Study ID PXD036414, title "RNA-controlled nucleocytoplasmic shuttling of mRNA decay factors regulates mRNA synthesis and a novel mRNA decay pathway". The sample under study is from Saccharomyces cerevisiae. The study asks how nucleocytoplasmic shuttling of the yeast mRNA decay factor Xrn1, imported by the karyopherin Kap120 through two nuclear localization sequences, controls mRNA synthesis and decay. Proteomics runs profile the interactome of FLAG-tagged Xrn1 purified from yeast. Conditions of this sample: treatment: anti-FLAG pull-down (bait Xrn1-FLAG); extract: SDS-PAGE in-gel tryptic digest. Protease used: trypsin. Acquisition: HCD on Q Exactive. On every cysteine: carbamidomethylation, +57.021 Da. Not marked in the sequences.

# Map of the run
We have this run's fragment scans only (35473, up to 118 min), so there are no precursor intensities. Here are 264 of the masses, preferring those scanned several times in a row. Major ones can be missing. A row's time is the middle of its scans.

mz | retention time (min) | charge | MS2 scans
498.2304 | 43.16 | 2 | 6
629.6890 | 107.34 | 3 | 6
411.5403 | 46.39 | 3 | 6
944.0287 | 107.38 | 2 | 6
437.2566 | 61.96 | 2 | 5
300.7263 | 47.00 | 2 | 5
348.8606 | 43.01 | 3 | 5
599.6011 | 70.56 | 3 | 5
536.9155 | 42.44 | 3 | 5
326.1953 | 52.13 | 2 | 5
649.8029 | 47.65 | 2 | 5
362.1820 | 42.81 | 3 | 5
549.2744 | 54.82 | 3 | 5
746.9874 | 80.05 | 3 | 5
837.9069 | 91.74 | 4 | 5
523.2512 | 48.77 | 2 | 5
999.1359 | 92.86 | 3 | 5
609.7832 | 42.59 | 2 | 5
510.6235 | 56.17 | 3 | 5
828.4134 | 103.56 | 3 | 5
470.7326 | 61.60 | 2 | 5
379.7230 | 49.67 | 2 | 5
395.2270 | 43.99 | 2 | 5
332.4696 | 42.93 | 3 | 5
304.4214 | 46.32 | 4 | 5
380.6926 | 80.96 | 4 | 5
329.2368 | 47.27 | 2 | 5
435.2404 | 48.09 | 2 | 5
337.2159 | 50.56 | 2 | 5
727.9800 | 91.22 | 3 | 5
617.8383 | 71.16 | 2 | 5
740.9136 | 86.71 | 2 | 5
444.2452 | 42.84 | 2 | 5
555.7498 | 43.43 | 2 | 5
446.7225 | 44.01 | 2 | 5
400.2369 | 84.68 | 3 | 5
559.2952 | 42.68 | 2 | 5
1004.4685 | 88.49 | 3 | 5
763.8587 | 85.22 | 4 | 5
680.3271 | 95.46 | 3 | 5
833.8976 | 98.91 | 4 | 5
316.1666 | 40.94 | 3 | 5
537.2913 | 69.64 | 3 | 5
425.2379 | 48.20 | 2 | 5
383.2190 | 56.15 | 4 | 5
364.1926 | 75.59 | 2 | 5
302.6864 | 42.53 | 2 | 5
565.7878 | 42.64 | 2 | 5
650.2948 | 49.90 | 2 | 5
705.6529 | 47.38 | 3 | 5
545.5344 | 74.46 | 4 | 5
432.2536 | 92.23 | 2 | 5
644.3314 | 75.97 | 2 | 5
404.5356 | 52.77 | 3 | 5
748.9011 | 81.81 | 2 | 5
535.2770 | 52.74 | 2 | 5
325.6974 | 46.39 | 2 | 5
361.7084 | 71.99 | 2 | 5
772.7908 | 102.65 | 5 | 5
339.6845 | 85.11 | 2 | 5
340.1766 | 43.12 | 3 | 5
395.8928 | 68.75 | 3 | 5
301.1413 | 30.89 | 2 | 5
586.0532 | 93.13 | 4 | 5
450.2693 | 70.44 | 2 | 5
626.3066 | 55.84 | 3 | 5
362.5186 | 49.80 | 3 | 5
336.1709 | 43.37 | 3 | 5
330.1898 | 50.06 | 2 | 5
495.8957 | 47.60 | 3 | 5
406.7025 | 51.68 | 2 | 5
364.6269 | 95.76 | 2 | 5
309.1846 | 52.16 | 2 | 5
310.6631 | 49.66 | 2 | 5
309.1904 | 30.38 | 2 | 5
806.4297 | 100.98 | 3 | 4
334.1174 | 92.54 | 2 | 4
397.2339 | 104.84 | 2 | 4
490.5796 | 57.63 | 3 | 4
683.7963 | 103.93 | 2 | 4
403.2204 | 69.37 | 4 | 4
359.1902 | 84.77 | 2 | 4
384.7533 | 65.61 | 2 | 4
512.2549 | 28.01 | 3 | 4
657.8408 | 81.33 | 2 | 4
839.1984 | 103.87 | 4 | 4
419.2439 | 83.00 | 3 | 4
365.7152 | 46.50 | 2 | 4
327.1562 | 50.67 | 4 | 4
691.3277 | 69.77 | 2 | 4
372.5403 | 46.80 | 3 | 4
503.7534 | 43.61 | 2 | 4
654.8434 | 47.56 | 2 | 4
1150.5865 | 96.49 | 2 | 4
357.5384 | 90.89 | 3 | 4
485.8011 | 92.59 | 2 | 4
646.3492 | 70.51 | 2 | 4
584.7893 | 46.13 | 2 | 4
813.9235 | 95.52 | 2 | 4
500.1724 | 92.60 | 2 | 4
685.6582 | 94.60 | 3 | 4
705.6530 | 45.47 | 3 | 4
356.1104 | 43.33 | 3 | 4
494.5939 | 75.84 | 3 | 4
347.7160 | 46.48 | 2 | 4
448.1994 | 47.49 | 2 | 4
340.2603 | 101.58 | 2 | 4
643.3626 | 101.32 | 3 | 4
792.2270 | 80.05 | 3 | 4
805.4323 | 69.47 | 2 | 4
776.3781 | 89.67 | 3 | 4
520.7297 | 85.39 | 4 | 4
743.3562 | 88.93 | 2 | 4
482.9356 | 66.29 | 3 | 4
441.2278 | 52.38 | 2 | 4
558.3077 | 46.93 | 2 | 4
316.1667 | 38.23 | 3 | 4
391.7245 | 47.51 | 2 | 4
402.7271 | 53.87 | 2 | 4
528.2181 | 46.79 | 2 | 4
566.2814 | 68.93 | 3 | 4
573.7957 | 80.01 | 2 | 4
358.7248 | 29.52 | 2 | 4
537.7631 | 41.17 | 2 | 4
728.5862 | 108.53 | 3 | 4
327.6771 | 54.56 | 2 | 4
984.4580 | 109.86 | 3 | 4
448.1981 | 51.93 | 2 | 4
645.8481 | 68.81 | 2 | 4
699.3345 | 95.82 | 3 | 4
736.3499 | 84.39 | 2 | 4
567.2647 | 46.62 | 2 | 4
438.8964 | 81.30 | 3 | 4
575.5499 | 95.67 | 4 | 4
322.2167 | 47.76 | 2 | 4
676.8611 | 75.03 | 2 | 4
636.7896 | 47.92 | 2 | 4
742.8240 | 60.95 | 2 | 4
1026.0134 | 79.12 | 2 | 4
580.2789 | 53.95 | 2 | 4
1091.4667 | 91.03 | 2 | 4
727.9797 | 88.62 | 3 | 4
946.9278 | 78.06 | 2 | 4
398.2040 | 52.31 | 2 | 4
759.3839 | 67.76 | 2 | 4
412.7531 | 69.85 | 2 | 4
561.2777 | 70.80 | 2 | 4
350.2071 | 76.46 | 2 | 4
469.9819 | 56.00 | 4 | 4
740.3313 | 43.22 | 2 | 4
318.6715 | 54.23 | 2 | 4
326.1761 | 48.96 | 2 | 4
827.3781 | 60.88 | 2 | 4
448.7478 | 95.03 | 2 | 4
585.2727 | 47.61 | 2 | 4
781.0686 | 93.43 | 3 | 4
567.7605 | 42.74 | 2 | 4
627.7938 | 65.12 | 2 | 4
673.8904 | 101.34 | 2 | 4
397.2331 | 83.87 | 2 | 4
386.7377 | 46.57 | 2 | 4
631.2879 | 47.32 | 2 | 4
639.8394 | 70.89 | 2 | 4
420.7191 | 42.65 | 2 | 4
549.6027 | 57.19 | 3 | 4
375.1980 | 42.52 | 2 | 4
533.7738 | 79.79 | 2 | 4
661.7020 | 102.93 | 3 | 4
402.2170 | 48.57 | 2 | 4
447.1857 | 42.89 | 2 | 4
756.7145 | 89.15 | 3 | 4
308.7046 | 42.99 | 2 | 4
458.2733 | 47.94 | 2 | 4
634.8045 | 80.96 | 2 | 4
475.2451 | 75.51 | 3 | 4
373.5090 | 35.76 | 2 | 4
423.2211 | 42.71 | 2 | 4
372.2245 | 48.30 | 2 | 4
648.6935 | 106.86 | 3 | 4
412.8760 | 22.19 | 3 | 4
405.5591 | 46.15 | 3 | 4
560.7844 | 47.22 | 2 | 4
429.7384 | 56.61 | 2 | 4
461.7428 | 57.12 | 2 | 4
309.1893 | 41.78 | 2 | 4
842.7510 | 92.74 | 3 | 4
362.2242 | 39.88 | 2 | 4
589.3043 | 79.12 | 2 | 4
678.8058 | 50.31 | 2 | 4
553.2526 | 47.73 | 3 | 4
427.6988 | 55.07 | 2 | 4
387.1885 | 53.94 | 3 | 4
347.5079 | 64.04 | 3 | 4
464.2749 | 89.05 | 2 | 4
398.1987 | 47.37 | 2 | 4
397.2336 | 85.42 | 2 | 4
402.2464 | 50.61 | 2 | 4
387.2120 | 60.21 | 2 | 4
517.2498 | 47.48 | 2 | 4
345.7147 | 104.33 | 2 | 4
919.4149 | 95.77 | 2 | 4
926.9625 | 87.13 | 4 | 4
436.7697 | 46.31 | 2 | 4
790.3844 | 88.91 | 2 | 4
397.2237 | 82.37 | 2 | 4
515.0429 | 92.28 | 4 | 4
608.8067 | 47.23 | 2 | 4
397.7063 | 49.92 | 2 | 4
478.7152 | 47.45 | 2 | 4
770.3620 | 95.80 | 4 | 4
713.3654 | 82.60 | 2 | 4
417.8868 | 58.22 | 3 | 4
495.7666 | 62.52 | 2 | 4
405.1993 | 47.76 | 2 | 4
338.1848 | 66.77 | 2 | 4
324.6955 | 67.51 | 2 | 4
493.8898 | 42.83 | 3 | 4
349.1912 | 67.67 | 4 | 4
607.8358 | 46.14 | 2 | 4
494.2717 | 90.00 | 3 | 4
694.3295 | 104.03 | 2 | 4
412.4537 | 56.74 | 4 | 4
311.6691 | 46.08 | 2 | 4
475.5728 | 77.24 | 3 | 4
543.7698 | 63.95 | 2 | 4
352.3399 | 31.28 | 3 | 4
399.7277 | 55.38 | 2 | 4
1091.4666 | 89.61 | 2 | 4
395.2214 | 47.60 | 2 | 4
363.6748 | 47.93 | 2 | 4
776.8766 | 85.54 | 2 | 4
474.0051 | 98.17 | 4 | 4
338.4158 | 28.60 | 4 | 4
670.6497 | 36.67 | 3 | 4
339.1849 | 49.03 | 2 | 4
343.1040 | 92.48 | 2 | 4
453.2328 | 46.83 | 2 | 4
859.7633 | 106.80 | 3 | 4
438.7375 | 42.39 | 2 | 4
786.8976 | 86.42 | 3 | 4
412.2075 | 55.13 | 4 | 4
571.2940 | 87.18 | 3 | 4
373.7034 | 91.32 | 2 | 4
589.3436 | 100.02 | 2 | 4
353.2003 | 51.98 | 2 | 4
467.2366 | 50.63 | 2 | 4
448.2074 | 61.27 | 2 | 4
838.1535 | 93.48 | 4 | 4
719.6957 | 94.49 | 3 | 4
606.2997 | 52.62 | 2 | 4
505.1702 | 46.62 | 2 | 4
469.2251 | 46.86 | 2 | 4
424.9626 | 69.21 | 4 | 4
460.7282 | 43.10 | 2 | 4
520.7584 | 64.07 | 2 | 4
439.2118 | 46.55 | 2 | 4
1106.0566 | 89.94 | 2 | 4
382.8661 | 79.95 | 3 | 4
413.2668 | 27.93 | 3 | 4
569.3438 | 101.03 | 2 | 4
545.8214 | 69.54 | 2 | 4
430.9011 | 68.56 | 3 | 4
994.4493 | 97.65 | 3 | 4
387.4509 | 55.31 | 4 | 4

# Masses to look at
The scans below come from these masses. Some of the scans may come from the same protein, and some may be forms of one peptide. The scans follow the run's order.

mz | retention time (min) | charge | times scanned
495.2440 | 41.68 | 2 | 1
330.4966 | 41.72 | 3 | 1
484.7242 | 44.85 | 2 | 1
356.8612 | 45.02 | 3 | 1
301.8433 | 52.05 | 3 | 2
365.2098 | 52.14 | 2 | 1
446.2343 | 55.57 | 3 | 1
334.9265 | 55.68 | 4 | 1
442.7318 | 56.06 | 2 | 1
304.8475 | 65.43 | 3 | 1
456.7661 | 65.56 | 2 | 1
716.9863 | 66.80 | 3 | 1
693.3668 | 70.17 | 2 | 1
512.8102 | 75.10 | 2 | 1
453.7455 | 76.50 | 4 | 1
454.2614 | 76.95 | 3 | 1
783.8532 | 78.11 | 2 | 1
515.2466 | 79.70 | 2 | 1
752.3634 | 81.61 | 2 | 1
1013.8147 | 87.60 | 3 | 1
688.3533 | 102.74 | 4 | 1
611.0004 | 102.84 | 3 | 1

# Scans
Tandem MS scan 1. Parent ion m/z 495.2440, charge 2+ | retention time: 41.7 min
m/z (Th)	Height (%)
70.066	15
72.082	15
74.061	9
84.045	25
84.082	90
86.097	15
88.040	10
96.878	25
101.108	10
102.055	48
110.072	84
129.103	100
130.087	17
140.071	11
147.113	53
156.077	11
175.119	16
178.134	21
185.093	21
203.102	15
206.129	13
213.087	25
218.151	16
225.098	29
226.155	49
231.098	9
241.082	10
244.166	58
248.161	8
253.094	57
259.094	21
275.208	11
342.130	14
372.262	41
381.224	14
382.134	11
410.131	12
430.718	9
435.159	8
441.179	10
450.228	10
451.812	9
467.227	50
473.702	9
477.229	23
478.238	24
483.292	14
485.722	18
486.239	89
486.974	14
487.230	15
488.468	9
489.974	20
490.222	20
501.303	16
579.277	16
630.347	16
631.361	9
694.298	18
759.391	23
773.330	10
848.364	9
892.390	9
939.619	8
Candidates:
1. ETEEEPKK (confidence 99%)
Peak annotations: {"y1-H2O": 129.10, "imm(K-NH3)": 84.08, "precursor-H2O^2+": 486.24, "y1": 147.11, "a1": 102.06, "y3": 372.26, "imm(E-H2O)": 84.05, "b2-H2O": 213.09, "y6": 759.39, "y1-NH3": 130.09, "y4": 501.30, "y5": 630.35, "a2": 203.10, "imm(P)": 70.07, "b3-H2O": 342.13, "y4-H2O": 483.29, "y2": 275.21, "imm(K)": 101.11, "y7^2+": 430.72, "b2": 231.10, "imm(T)": 74.06}

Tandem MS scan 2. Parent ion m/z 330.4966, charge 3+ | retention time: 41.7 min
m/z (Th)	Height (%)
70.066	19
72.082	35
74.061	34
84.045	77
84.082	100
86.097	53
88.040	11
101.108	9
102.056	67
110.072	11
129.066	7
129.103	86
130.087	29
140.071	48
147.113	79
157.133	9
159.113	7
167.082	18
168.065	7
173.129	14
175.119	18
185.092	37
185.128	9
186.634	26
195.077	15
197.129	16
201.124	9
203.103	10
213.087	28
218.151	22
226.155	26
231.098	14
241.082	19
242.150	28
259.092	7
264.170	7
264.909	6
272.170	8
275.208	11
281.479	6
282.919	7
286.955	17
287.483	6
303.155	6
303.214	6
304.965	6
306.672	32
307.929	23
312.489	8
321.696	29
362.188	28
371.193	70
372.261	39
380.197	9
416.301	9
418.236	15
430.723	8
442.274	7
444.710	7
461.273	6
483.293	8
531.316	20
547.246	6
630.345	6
Same neutral mass as scan 1, in a different charge state and at about the same time. Recurring here: that scan's b2, y1, y2, y3, y5 and y7^2+.
Candidates:
1. ETEEEPKK (confidence 99%)
Peak annotations: {"imm(K-NH3)": 84.08, "y1-H2O": 129.10, "y1": 147.11, "imm(E-H2O)": 84.05, "y6-H2O^2+": 371.19, "a1": 102.06, "y3": 372.26, "y1^2+": 74.06, "y5-H2O^2+": 306.67, "y1-NH3": 130.09, "y4-H2O^2+": 242.15, "b2-H2O": 213.09, "y3^2+": 186.63, "imm(P)": 70.07, "b2": 231.10, "y2": 275.21, "a2": 203.10, "y6^2+": 380.20, "imm(K)": 101.11, "y4-H2O": 483.29, "y7^2+": 430.72, "y7^3+": 287.48, "y5": 630.35}

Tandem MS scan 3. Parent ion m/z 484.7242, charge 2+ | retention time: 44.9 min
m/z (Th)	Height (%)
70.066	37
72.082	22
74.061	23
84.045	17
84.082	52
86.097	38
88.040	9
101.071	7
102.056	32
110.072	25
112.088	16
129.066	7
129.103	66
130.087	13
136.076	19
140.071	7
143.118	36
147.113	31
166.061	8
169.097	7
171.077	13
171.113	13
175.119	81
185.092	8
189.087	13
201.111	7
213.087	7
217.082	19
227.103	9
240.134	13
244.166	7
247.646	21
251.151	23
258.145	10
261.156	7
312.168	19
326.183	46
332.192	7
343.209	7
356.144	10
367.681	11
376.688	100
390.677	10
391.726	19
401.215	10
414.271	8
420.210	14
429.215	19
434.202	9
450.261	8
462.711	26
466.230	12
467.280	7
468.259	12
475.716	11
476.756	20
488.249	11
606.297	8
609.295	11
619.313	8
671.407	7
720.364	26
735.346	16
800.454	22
Candidates:
1. TDEEYRR (confidence 95%)
Peak annotations: {"y5^2+": 376.69, "y1": 175.12, "imm(E)": 102.06, "a1": 74.06, "b2": 217.08, "y4^2+": 312.17, "imm(Y)": 136.08, "imm(E-H2O)": 84.05, "y5-NH3": 735.35, "imm(R-NH3)": 112.09, "a2": 189.09, "y5-H2O^2+": 367.68, "precursor-H2O^2+": 475.72, "y6^2+": 434.20, "imm(D)": 88.04, "y4-NH3": 606.30}

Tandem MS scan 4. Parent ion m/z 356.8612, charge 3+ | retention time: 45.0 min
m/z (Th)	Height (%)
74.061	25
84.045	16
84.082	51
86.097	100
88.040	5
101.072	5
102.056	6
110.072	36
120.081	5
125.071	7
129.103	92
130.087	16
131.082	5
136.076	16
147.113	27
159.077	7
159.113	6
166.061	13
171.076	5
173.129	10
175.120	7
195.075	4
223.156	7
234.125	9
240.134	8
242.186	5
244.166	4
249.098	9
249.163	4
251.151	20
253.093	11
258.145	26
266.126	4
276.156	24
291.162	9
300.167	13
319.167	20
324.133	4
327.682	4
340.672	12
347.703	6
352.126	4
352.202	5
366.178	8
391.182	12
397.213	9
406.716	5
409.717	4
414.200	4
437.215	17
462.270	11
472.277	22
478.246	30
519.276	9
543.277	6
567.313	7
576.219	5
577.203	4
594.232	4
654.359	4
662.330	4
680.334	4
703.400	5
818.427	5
Candidates:
1. LHDALKDEK (confidence 99%)
Peak annotations: {"imm(L/I)": 86.10, "y1-H2O": 129.10, "imm(K-NH3)": 84.08, "imm(H)": 110.07, "y8^2+": 478.25, "y1": 147.11, "y2-H2O": 258.15, "y1^2+": 74.06, "y2": 276.16, "b2": 251.15, "y8^3+": 319.17, "b4": 437.22, "imm(E-H2O)": 84.05, "y1-NH3": 130.09, "y3": 391.18, "internal HD": 253.09, "y4": 519.28, "b7^2+": 397.21, "b3": 366.18, "a2": 223.16, "imm(E)": 102.06, "imm(D)": 88.04, "y7": 818.43, "y6": 703.40, "y6^2+": 352.20, "internal LK": 242.19, "internal HDA": 324.13, "y7^2+": 409.72}

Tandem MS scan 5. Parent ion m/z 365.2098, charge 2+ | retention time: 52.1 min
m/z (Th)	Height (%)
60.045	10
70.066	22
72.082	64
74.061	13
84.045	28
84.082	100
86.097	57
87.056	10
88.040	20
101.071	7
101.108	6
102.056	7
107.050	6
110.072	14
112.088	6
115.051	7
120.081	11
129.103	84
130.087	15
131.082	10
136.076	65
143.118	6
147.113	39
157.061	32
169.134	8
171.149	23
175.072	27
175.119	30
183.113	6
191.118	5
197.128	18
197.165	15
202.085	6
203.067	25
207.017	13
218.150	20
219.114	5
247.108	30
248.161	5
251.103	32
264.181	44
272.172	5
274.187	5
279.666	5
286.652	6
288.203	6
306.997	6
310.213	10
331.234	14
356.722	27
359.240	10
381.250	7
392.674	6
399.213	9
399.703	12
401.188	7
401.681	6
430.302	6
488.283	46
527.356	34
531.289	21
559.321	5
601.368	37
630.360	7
Candidates:
1. SDPVLAK (confidence 99%)
Peak annotations: {"imm(K-NH3)": 84.08, "y1-H2O": 129.10, "imm(V)": 72.08, "imm(L/I)": 86.10, "y5^2+": 264.18, "y1": 147.11, "y5": 527.36, "a2": 175.07, "b2": 203.07, "imm(P)": 70.07, "imm(D)": 88.04, "y2": 218.15, "y1-NH3": 130.09, "y3": 331.23, "internal PVL": 310.21, "a1": 60.05, "internal PVLA": 381.25, "imm(K)": 101.11, "y4": 430.30}

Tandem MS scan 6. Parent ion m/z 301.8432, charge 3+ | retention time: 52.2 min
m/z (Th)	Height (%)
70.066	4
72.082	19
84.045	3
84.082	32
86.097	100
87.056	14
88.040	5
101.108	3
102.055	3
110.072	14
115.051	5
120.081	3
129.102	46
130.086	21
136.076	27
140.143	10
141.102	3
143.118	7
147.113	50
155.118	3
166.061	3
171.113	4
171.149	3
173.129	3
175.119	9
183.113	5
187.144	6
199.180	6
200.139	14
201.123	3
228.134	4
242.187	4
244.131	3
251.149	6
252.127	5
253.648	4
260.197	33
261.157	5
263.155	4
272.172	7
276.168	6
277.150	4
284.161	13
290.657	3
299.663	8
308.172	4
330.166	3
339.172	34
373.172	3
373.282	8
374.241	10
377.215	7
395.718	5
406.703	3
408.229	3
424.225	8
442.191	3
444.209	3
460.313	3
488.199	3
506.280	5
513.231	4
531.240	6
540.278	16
Candidates:
1. AKEDSLIK (confidence 99%)
Peak annotations: {"imm(L/I)": 86.10, "y1": 147.11, "y1-H2O": 129.10, "y2": 260.20, "imm(K-NH3)": 84.08, "y1-NH3": 130.09, "b2": 200.14, "y3": 373.28, "b5": 531.24, "y3^2+": 187.14, "b2-NH3": 183.11, "imm(D)": 88.04, "b5-H2O": 513.23, "y2-H2O": 242.19, "b4": 444.21, "imm(K)": 101.11, "imm(E)": 102.06, "y7-NH3^2+": 408.23, "internal KED": 373.17, "imm(E-H2O)": 84.05, "y4": 460.31}

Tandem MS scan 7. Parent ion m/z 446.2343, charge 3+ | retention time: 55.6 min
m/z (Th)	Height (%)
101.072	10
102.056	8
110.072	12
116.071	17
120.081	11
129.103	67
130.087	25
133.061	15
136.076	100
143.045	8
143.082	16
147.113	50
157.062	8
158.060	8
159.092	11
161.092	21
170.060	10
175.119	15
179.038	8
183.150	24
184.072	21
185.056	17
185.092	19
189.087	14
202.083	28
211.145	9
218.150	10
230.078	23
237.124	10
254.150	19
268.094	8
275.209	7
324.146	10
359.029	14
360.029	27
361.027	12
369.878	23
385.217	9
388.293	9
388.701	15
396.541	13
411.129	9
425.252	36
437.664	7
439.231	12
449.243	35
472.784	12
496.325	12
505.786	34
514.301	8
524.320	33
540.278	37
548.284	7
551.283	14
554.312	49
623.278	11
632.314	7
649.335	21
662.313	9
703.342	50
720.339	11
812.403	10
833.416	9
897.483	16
Candidates:
1. NDPLGAHEDIKK (confidence 99%)
Peak annotations: {"y1-H2O": 129.10, "y1": 147.11, "y10^2+": 554.31, "y8^2+": 449.24, "y9^2+": 505.79, "a2": 202.08, "y1-NH3": 130.09, "y10^3+": 369.88, "b2": 230.08, "y8": 897.48, "imm(H)": 110.07, "y6^2+": 385.22, "y3": 388.29, "imm(E)": 102.06, "y2": 275.21}

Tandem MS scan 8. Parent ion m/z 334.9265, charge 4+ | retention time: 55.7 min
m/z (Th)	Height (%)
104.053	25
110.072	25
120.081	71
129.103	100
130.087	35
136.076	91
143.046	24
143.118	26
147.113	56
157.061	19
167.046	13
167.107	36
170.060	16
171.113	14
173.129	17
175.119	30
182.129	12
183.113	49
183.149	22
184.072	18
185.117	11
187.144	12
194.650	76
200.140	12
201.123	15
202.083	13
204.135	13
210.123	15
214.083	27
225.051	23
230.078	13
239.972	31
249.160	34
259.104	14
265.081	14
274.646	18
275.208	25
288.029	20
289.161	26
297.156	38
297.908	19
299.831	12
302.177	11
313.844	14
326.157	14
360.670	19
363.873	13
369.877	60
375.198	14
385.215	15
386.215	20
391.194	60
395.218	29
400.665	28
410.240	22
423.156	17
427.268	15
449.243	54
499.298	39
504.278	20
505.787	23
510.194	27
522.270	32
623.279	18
Same neutral mass as scan 7, in a different charge state and at about the same time. Shared peaks include scan 7's b2, y1, y2, y6^2+, y8^2+, y9^2+ and y10^3+.
Candidates:
1. NDPLGAHEDIKK (confidence 99%)
Peak annotations: {"y1-H2O": 129.10, "y3^2+": 194.65, "y10^3+": 369.88, "y1": 147.11, "y8^2+": 449.24, "y1-NH3": 130.09, "imm(H)": 110.07, "y2": 275.21, "y9^2+": 505.79, "y6^2+": 385.22, "b2": 230.08, "a2": 202.08, "y8^3+": 299.83}

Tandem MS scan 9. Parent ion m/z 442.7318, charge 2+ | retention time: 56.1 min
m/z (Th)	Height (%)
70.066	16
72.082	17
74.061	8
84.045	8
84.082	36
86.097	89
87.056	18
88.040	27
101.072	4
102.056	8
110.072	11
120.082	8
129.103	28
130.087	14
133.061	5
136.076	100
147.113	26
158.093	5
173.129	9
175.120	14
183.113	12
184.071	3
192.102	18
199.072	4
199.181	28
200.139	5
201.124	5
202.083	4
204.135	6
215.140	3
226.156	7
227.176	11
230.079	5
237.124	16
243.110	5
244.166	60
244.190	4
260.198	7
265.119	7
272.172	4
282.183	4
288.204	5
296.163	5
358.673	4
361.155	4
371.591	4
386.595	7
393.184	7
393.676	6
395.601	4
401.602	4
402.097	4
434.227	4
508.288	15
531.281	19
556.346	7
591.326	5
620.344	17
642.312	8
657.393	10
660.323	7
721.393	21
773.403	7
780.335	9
Candidates:
1. YTNM[+15.9949]VIK (confidence 95%)
Peak annotations: {"imm(Y)": 136.08, "imm(L/I)": 86.10, "imm(K-NH3)": 84.08, "y1-H2O": 129.10, "y1": 147.11, "y6": 721.39, "imm(N)": 87.06, "imm(V)": 72.08, "y5": 620.34, "a2": 237.12, "y1-NH3": 130.09, "y6-CH4SO": 657.39, "imm(T)": 74.06, "b2": 265.12, "y2": 260.20, "y5-CH4SO": 556.35, "b3-H2O": 361.16}

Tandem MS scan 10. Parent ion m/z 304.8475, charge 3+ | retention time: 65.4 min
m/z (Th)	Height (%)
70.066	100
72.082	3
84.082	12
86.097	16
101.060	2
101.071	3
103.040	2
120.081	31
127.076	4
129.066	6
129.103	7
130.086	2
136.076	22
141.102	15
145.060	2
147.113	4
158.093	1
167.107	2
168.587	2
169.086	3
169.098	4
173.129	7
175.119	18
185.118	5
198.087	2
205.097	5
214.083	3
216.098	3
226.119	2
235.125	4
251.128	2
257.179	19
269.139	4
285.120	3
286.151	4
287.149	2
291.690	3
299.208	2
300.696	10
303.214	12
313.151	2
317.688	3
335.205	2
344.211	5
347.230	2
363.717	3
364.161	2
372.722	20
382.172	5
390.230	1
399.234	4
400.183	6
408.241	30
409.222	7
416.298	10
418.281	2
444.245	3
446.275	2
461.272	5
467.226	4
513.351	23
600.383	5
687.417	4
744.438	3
Candidates:
1. PAGSSPLKR (confidence 99%)
Peak annotations: {"imm(P)": 70.07, "y8^2+": 408.24, "y4": 513.35, "y7^2+": 372.72, "y4^2+": 257.18, "y1": 175.12, "imm(L/I)": 86.10, "a2": 141.10, "imm(K-NH3)": 84.08, "y2": 303.21, "y3": 416.30, "y5^2+": 300.70, "internal AG": 129.07, "b5": 400.18, "y5": 600.38, "y6^2+": 344.21, "b5-H2O": 382.17, "y8-H2O^2+": 399.23, "y6": 687.42, "b2": 169.10, "y7-H2O^2+": 363.72, "internal AGS": 216.10, "y5-H2O^2+": 291.69, "internal AG-CO": 101.07, "y7": 744.44, "b3": 226.12, "y6-H2O^2+": 335.21, "internal AGS-H2O": 198.09, "internal GS": 145.06, "b4": 313.15, "y1-NH3": 158.09}

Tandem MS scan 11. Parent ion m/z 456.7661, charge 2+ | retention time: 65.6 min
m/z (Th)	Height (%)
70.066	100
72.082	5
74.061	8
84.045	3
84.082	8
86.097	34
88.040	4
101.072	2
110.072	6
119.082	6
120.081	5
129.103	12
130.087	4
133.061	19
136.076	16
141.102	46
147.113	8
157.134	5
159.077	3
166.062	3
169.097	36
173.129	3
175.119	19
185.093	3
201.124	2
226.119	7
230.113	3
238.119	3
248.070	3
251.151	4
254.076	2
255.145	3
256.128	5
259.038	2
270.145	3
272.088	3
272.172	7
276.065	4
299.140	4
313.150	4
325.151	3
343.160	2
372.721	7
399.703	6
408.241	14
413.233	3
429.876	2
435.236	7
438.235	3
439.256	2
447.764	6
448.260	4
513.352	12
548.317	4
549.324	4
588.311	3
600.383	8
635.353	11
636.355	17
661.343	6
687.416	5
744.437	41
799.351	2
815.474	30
The same neutral mass as scan 10, at another charge and at about the same time. Recurring here: scan 10's b4, y1, y4, y5, y6, y7, y7^2+ and y8^2+.
Candidates:
1. PAGSSPLKR (confidence 99%)
Peak annotations: {"imm(P)": 70.07, "a2": 141.10, "y7": 744.44, "b2": 169.10, "imm(L/I)": 86.10, "y8": 815.47, "y1": 175.12, "y8^2+": 408.24, "y4": 513.35, "imm(K-NH3)": 84.08, "y5": 600.38, "b3": 226.12, "y7^2+": 372.72, "precursor-H2O^2+": 447.76, "y6": 687.42, "b4": 313.15, "internal SP": 185.09}

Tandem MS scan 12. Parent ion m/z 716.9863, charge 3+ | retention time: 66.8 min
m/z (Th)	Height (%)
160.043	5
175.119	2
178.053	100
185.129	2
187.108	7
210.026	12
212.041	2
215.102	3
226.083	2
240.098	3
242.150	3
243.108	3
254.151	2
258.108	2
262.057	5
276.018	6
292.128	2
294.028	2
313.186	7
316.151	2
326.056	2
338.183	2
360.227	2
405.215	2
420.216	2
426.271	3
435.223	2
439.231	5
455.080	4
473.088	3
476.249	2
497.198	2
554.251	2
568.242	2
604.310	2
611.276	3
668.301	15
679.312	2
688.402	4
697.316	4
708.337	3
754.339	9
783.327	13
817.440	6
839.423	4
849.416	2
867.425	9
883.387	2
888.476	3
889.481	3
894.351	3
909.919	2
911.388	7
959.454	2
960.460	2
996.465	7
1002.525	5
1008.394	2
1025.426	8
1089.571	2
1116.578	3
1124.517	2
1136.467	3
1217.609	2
Candidates:
1. TEHESLGLEQNQDGGDTYR (confidence 99%)
Peak annotations: {"y6": 668.30, "y7": 783.33, "b7": 754.34, "b8": 867.43, "y9": 1025.43, "y8": 911.39, "b9": 996.47, "y3": 439.23, "b6": 697.32, "a8": 839.42, "y5": 611.28, "y10-NH3": 1136.47, "b4-H2O^2+": 240.10, "y8-NH3": 894.35, "y1": 175.12, "y9-NH3": 1008.39, "b6-H2O": 679.31, "b4": 497.20, "b10": 1124.52, "y4": 554.25, "b8-H2O": 849.42, "y10-H2O^2+": 568.24, "y2": 338.18}

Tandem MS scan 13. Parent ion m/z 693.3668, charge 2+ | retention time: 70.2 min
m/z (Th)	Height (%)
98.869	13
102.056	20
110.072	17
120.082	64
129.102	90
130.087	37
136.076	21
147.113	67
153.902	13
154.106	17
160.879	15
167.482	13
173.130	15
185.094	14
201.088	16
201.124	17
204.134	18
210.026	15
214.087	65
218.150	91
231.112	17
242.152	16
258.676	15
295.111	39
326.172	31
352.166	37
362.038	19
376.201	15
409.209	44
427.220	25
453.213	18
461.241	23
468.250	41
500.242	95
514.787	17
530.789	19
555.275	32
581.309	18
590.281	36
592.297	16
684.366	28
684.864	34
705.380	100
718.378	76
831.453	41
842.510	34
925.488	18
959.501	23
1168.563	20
Candidates:
1. [-17.0265]-QLTTQLKENEAK (confidence 99%)
Peak annotations: {"y2": 218.15, "y1-H2O": 129.10, "y6": 718.38, "y1": 147.11, "b4-H2O": 409.21, "y7": 831.45, "y1-NH3": 130.09, "y5": 590.28, "precursor-NH3^2+": 684.86, "b5": 555.28, "b3": 326.17, "precursor-H2O^2+": 684.37, "b4": 427.22, "y4": 461.24, "y8": 959.50, "imm(E)": 102.06, "b10": 1168.56, "y9^2+": 530.79, "y10^2+": 581.31, "b8": 925.49, "y2-NH3": 201.12, "internal QL": 242.15, "internal EA": 201.09}

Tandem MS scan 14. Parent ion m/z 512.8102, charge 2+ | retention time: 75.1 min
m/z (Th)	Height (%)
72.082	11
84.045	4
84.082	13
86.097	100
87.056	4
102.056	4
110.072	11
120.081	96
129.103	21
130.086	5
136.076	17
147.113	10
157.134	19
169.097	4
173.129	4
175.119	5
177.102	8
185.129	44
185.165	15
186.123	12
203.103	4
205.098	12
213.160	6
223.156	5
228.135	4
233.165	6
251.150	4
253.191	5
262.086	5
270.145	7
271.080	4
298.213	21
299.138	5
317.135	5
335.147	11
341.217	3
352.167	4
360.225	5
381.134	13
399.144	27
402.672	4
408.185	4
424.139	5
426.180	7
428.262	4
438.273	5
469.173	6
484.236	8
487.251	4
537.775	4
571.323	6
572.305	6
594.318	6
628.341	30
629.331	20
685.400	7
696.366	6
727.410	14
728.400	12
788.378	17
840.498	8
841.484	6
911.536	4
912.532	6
Candidates:
1. IALVGPNGVGK (confidence 99%)
Peak annotations: {"imm(L/I)": 86.10, "b2": 185.13, "y7": 628.34, "b3": 298.21, "y1-H2O": 129.10, "a2": 157.13, "y8": 727.41, "imm(K-NH3)": 84.08, "y2-H2O": 186.12, "imm(V)": 72.08, "y1": 147.11, "y9": 840.50, "y6": 571.32, "y4": 360.23, "y1-NH3": 130.09, "y10": 911.54, "imm(N)": 87.06, "internal ALVG": 341.22}

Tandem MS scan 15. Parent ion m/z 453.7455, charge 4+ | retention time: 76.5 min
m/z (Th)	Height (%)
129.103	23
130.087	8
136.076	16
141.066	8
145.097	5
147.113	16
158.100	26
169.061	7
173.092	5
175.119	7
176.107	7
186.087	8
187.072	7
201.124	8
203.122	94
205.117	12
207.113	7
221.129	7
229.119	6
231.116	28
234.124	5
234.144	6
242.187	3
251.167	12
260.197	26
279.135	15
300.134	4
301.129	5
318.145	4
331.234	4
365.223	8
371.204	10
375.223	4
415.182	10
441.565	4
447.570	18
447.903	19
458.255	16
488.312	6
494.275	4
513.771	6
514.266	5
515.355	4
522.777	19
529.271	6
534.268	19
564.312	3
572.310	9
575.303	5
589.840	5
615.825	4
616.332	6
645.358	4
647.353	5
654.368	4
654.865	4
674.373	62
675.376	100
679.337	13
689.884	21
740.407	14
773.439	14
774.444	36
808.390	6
Candidates:
1. ANFTAEEKDKYALALK (confidence 99%)
Peak annotations: {"y2": 260.20, "y1-H2O": 129.10, "y12^2+": 689.88, "y1": 147.11, "imm(Y)": 136.08, "y13^2+": 740.41, "y1-NH3": 130.09, "b2": 186.09, "b2-NH3": 169.06, "y10^2+": 589.84, "y11^2+ iso1": 654.87, "y11-H2O^2+": 645.36, "y3": 331.23, "y11^2+": 654.37, "y5": 515.36, "y2-H2O": 242.19}

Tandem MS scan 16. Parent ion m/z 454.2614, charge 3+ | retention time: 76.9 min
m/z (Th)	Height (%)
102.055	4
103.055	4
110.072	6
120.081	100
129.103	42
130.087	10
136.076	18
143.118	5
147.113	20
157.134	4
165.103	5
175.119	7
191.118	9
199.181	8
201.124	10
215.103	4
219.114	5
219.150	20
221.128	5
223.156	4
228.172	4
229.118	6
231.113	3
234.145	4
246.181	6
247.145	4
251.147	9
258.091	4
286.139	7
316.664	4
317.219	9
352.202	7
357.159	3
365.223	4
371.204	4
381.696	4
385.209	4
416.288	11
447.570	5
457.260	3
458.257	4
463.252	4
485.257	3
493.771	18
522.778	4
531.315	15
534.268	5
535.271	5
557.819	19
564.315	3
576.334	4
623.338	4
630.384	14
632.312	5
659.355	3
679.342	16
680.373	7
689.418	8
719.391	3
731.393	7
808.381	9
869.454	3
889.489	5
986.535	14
Candidates:
1. FVKPCVVDVAVK (confidence 99%)
Peak annotations: {"imm(F)": 120.08, "y1-H2O": 129.10, "y1": 147.11, "a2": 219.15, "y10^2+": 557.82, "y9^2+": 493.77, "y5": 531.32, "y9": 986.54, "y6": 630.38, "y4": 416.29, "y1-NH3": 130.09, "y3": 317.22, "internal DVA": 286.14, "b6": 731.39, "y2": 246.18, "y8": 889.49, "internal VD": 215.10, "b5^2+": 316.66, "b2": 247.15, "y2-H2O": 228.17, "internal PC": 258.09, "internal VDVA": 385.21, "b9^2+": 522.78, "y9-NH3^2+": 485.26, "internal PCV": 357.16}

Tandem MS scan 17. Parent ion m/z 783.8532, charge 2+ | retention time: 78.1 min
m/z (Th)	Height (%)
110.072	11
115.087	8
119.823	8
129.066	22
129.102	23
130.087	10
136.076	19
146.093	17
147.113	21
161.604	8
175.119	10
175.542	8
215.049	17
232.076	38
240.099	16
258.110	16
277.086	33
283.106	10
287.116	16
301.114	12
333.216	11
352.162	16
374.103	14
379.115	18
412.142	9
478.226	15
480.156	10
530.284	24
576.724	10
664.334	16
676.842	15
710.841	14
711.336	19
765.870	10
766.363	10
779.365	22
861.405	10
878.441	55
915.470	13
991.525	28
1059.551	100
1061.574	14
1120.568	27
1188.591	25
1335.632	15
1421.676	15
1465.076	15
Candidates:
1. ACM[+15.9949]EPCLQIDSVK (confidence 90%)
Peak annotations: {"y9": 1059.55, "b2": 232.08, "y10": 1188.59, "y9^2+": 530.28, "y1-H2O": 129.10, "y1": 147.11, "b3": 379.12, "y11": 1335.63, "y3": 333.22, "y1-NH3": 130.09}

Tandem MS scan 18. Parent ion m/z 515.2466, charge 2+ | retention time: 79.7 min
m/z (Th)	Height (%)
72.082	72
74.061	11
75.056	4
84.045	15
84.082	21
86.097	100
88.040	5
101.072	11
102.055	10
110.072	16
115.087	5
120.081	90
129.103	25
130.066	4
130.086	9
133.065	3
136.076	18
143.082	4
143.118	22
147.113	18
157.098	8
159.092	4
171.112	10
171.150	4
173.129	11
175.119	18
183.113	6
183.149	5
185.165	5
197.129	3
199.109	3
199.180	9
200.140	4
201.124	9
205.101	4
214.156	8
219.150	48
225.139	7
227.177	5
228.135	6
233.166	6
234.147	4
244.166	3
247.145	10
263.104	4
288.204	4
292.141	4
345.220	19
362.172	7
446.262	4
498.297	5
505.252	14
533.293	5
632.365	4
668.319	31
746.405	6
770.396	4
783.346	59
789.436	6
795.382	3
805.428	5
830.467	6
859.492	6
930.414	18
Candidates:
1. VFDYGCIR (confidence 99%)
Peak annotations: {"imm(L/I)": 86.10, "imm(F)": 120.08, "imm(V)": 72.08, "y6": 783.35, "a2": 219.15, "y5": 668.32, "imm(Y)": 136.08, "y7": 930.41, "y1": 175.12, "y4": 505.25, "b2": 247.15, "b3": 362.17, "imm(D)": 88.04, "internal FD": 263.10, "y2": 288.20}

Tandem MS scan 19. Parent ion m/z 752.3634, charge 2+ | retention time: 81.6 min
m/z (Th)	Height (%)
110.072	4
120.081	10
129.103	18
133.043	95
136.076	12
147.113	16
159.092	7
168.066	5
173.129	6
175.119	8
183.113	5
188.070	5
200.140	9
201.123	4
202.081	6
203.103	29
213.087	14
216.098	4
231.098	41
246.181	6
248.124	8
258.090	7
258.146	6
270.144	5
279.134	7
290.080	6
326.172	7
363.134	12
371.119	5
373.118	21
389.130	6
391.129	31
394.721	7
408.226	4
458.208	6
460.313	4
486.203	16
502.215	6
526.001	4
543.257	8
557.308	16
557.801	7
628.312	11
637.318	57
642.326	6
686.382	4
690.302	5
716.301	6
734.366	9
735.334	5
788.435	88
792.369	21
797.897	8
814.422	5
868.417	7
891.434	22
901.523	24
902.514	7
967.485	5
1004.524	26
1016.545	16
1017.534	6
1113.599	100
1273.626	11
Candidates:
1. TECPDLPCATLVK (confidence 99%)
Peak annotations: {"y10": 1113.60, "imm(C(cam))": 133.04, "y7": 788.44, "y11^2+": 637.32, "b2": 231.10, "b3": 391.13, "a2": 203.10, "y8": 901.52, "b3-H2O": 373.12, "y1-H2O": 129.10, "y9": 1016.55, "internal CPDL": 486.20, "y10^2+": 557.31, "y1": 147.11, "b2-H2O": 213.09, "a3": 363.13, "y11": 1273.63, "y11-H2O^2+": 628.31, "internal PCATL": 543.26, "internal CP": 258.09, "internal PDL": 326.17, "y7^2+": 394.72, "y2": 246.18, "internal PCATLV": 642.33, "internal EC": 290.08, "y4": 460.31}

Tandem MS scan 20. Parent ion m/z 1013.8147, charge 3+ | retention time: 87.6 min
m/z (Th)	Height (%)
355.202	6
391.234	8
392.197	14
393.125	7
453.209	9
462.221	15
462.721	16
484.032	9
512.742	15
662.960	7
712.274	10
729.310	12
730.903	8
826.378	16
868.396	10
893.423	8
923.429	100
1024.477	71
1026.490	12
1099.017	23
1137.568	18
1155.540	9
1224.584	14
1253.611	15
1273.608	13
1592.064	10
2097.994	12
Candidates:
1. LRIGYFTQ[+0.9840]HHVDSMDLTTSAVDWMSK (confidence 25%)
2. LRIGYFTQHHVDSMDLTTSAVDWMSK selected as M+1 (confidence 20%)
3. none of these (confidence 55%)
Peak annotations, assuming the first: {"y8": 923.43, "y9": 1024.48, "y8^2+ iso1": 462.72, "y8^2+": 462.22, "y9^2+": 512.74, "y8-H2O^2+": 453.21}

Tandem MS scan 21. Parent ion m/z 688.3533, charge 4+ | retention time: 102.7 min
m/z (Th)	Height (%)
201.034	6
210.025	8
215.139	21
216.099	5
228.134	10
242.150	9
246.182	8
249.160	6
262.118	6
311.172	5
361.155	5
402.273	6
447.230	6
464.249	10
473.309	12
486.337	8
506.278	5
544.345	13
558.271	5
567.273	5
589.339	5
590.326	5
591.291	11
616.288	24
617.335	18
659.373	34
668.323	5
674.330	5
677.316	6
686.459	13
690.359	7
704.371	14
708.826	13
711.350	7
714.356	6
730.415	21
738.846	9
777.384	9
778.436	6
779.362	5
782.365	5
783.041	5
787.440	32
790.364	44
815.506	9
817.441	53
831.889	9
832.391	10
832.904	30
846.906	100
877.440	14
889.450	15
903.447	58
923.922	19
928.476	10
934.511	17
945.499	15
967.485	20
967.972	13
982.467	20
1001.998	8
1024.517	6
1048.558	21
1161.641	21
Candidates:
1. RFEGTIYDYRDYILQSADAAGVVK (confidence 99%)
Peak annotations: {"b13^2+": 846.91, "b14^2+": 903.45, "y9": 817.44, "b12^2+": 790.36, "y7": 659.37, "y8": 730.42, "internal TI": 215.14, "b15^2+": 967.49, "b8": 982.47, "y10": 945.50, "b6": 704.37, "b11^2+": 708.83, "y6": 544.35, "y5": 473.31, "b5": 591.29, "y10-NH3": 928.48, "internal AGV": 228.13, "y10-H2O^2+": 464.25, "internal LQ": 242.15, "y2": 246.18, "b16-H2O^2+": 1002.00, "y4": 402.27, "b16^3+": 674.33, "internal QS": 216.10}

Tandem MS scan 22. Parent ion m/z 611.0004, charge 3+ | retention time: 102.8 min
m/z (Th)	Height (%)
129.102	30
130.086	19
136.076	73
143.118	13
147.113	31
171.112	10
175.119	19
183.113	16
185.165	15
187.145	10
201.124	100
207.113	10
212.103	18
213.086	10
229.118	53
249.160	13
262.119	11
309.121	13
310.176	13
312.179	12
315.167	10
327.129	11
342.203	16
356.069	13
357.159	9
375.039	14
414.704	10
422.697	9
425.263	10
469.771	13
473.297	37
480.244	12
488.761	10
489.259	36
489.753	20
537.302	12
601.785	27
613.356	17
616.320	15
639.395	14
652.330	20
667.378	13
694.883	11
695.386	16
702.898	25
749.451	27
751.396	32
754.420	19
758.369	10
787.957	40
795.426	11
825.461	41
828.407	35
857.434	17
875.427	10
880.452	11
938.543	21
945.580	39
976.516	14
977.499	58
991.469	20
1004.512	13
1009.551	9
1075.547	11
Candidates:
1. QSQVYSSIIADTLLHR (confidence 90%)
Peak annotations: {"imm(Y)": 136.08, "y7": 825.46, "y8": 938.54, "y6": 754.42, "y1": 175.12, "y11^2+": 613.36, "y12^2+ iso1": 695.39, "y5": 639.40, "y8^2+": 469.77, "y2": 312.18, "b3-NH3": 327.13, "y12^2+": 694.88, "internal SQV": 315.17, "b8-H2O": 875.43, "y3": 425.26}

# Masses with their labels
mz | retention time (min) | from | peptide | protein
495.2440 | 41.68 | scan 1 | ETEEEPKK | CBF5
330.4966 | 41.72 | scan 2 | ETEEEPKK | CBF5
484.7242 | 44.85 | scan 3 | TDEEYRR | GCN20
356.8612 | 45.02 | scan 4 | LHDALKDEK | CBF5
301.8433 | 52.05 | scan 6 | AKEDSLIK | CBF5
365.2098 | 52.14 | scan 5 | SDPVLAK | TOM70
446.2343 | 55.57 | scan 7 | NDPLGAHEDIKK | TOM70
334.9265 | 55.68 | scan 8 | NDPLGAHEDIKK | TOM70
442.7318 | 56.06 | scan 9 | YTNM[+15.9949]VIK | ERG5
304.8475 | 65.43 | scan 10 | PAGSSPLKR | CBF5
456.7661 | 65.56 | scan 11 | PAGSSPLKR | CBF5
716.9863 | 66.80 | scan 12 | TEHESLGLEQNQDGGDTYR | FAP1
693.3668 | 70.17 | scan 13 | [-17.0265]-QLTTQLKENEAK | GCN20
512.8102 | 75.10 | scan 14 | IALVGPNGVGK | ARB1
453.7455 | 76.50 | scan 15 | ANFTAEEKDKYALALK | TOM70
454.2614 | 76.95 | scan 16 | FVKPCVVDVAVK | ERG5
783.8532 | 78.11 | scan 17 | ACM[+15.9949]EPCLQIDSVK | FAP1
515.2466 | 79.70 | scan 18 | VFDYGCIR | FAP1
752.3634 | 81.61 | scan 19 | TECPDLPCATLVK | FAP1
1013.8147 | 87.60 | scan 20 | LRIGYFTQ[+0.9840]HHVDSMDLTTSAVDWMSK (only a guess) | GCN20, if the peptide is right
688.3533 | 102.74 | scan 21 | RFEGTIYDYRDYILQSADAAGVVK | GCN20
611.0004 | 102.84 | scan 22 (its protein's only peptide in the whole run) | QSQVYSSIIADTLLHR | IRC5 (rests on one peptide)

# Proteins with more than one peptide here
- Scans 1, 2, 4, 6, 10 and 11: 4 peptides of H/ACA ribonucleoprotein complex subunit CBF5 (CBF5, P33322). These scans cover residues 43-51, 129-137 and 404-419 of its 483 residues.
- Scans 3, 13 and 21: 3 peptides of Protein GCN20 (GCN20, P43535). These scans cover residues 76-87, 626-632 and 727-750 of its 752 residues. Scan 20 may belong here too.
- Scans 5, 7, 8 and 15: 3 peptides of Mitochondrial import receptor subunit TOM70 (TOM70, P07213). These scans cover residues 88-103, 344-355 and 596-602 of its 617 residues.
- Scans 9 and 16: 2 peptides of C-22 sterol desaturase ERG5 (ERG5, P54781). These scans cover residues 133-144 and 388-394 of its 538 residues.
- Scans 12, 17, 18 and 19: 4 peptides of FKBP12-associated protein 1 (FAP1, P53971). These scans cover residues 2-20, 90-97, 375-387 and 627-639 of its 965 residues.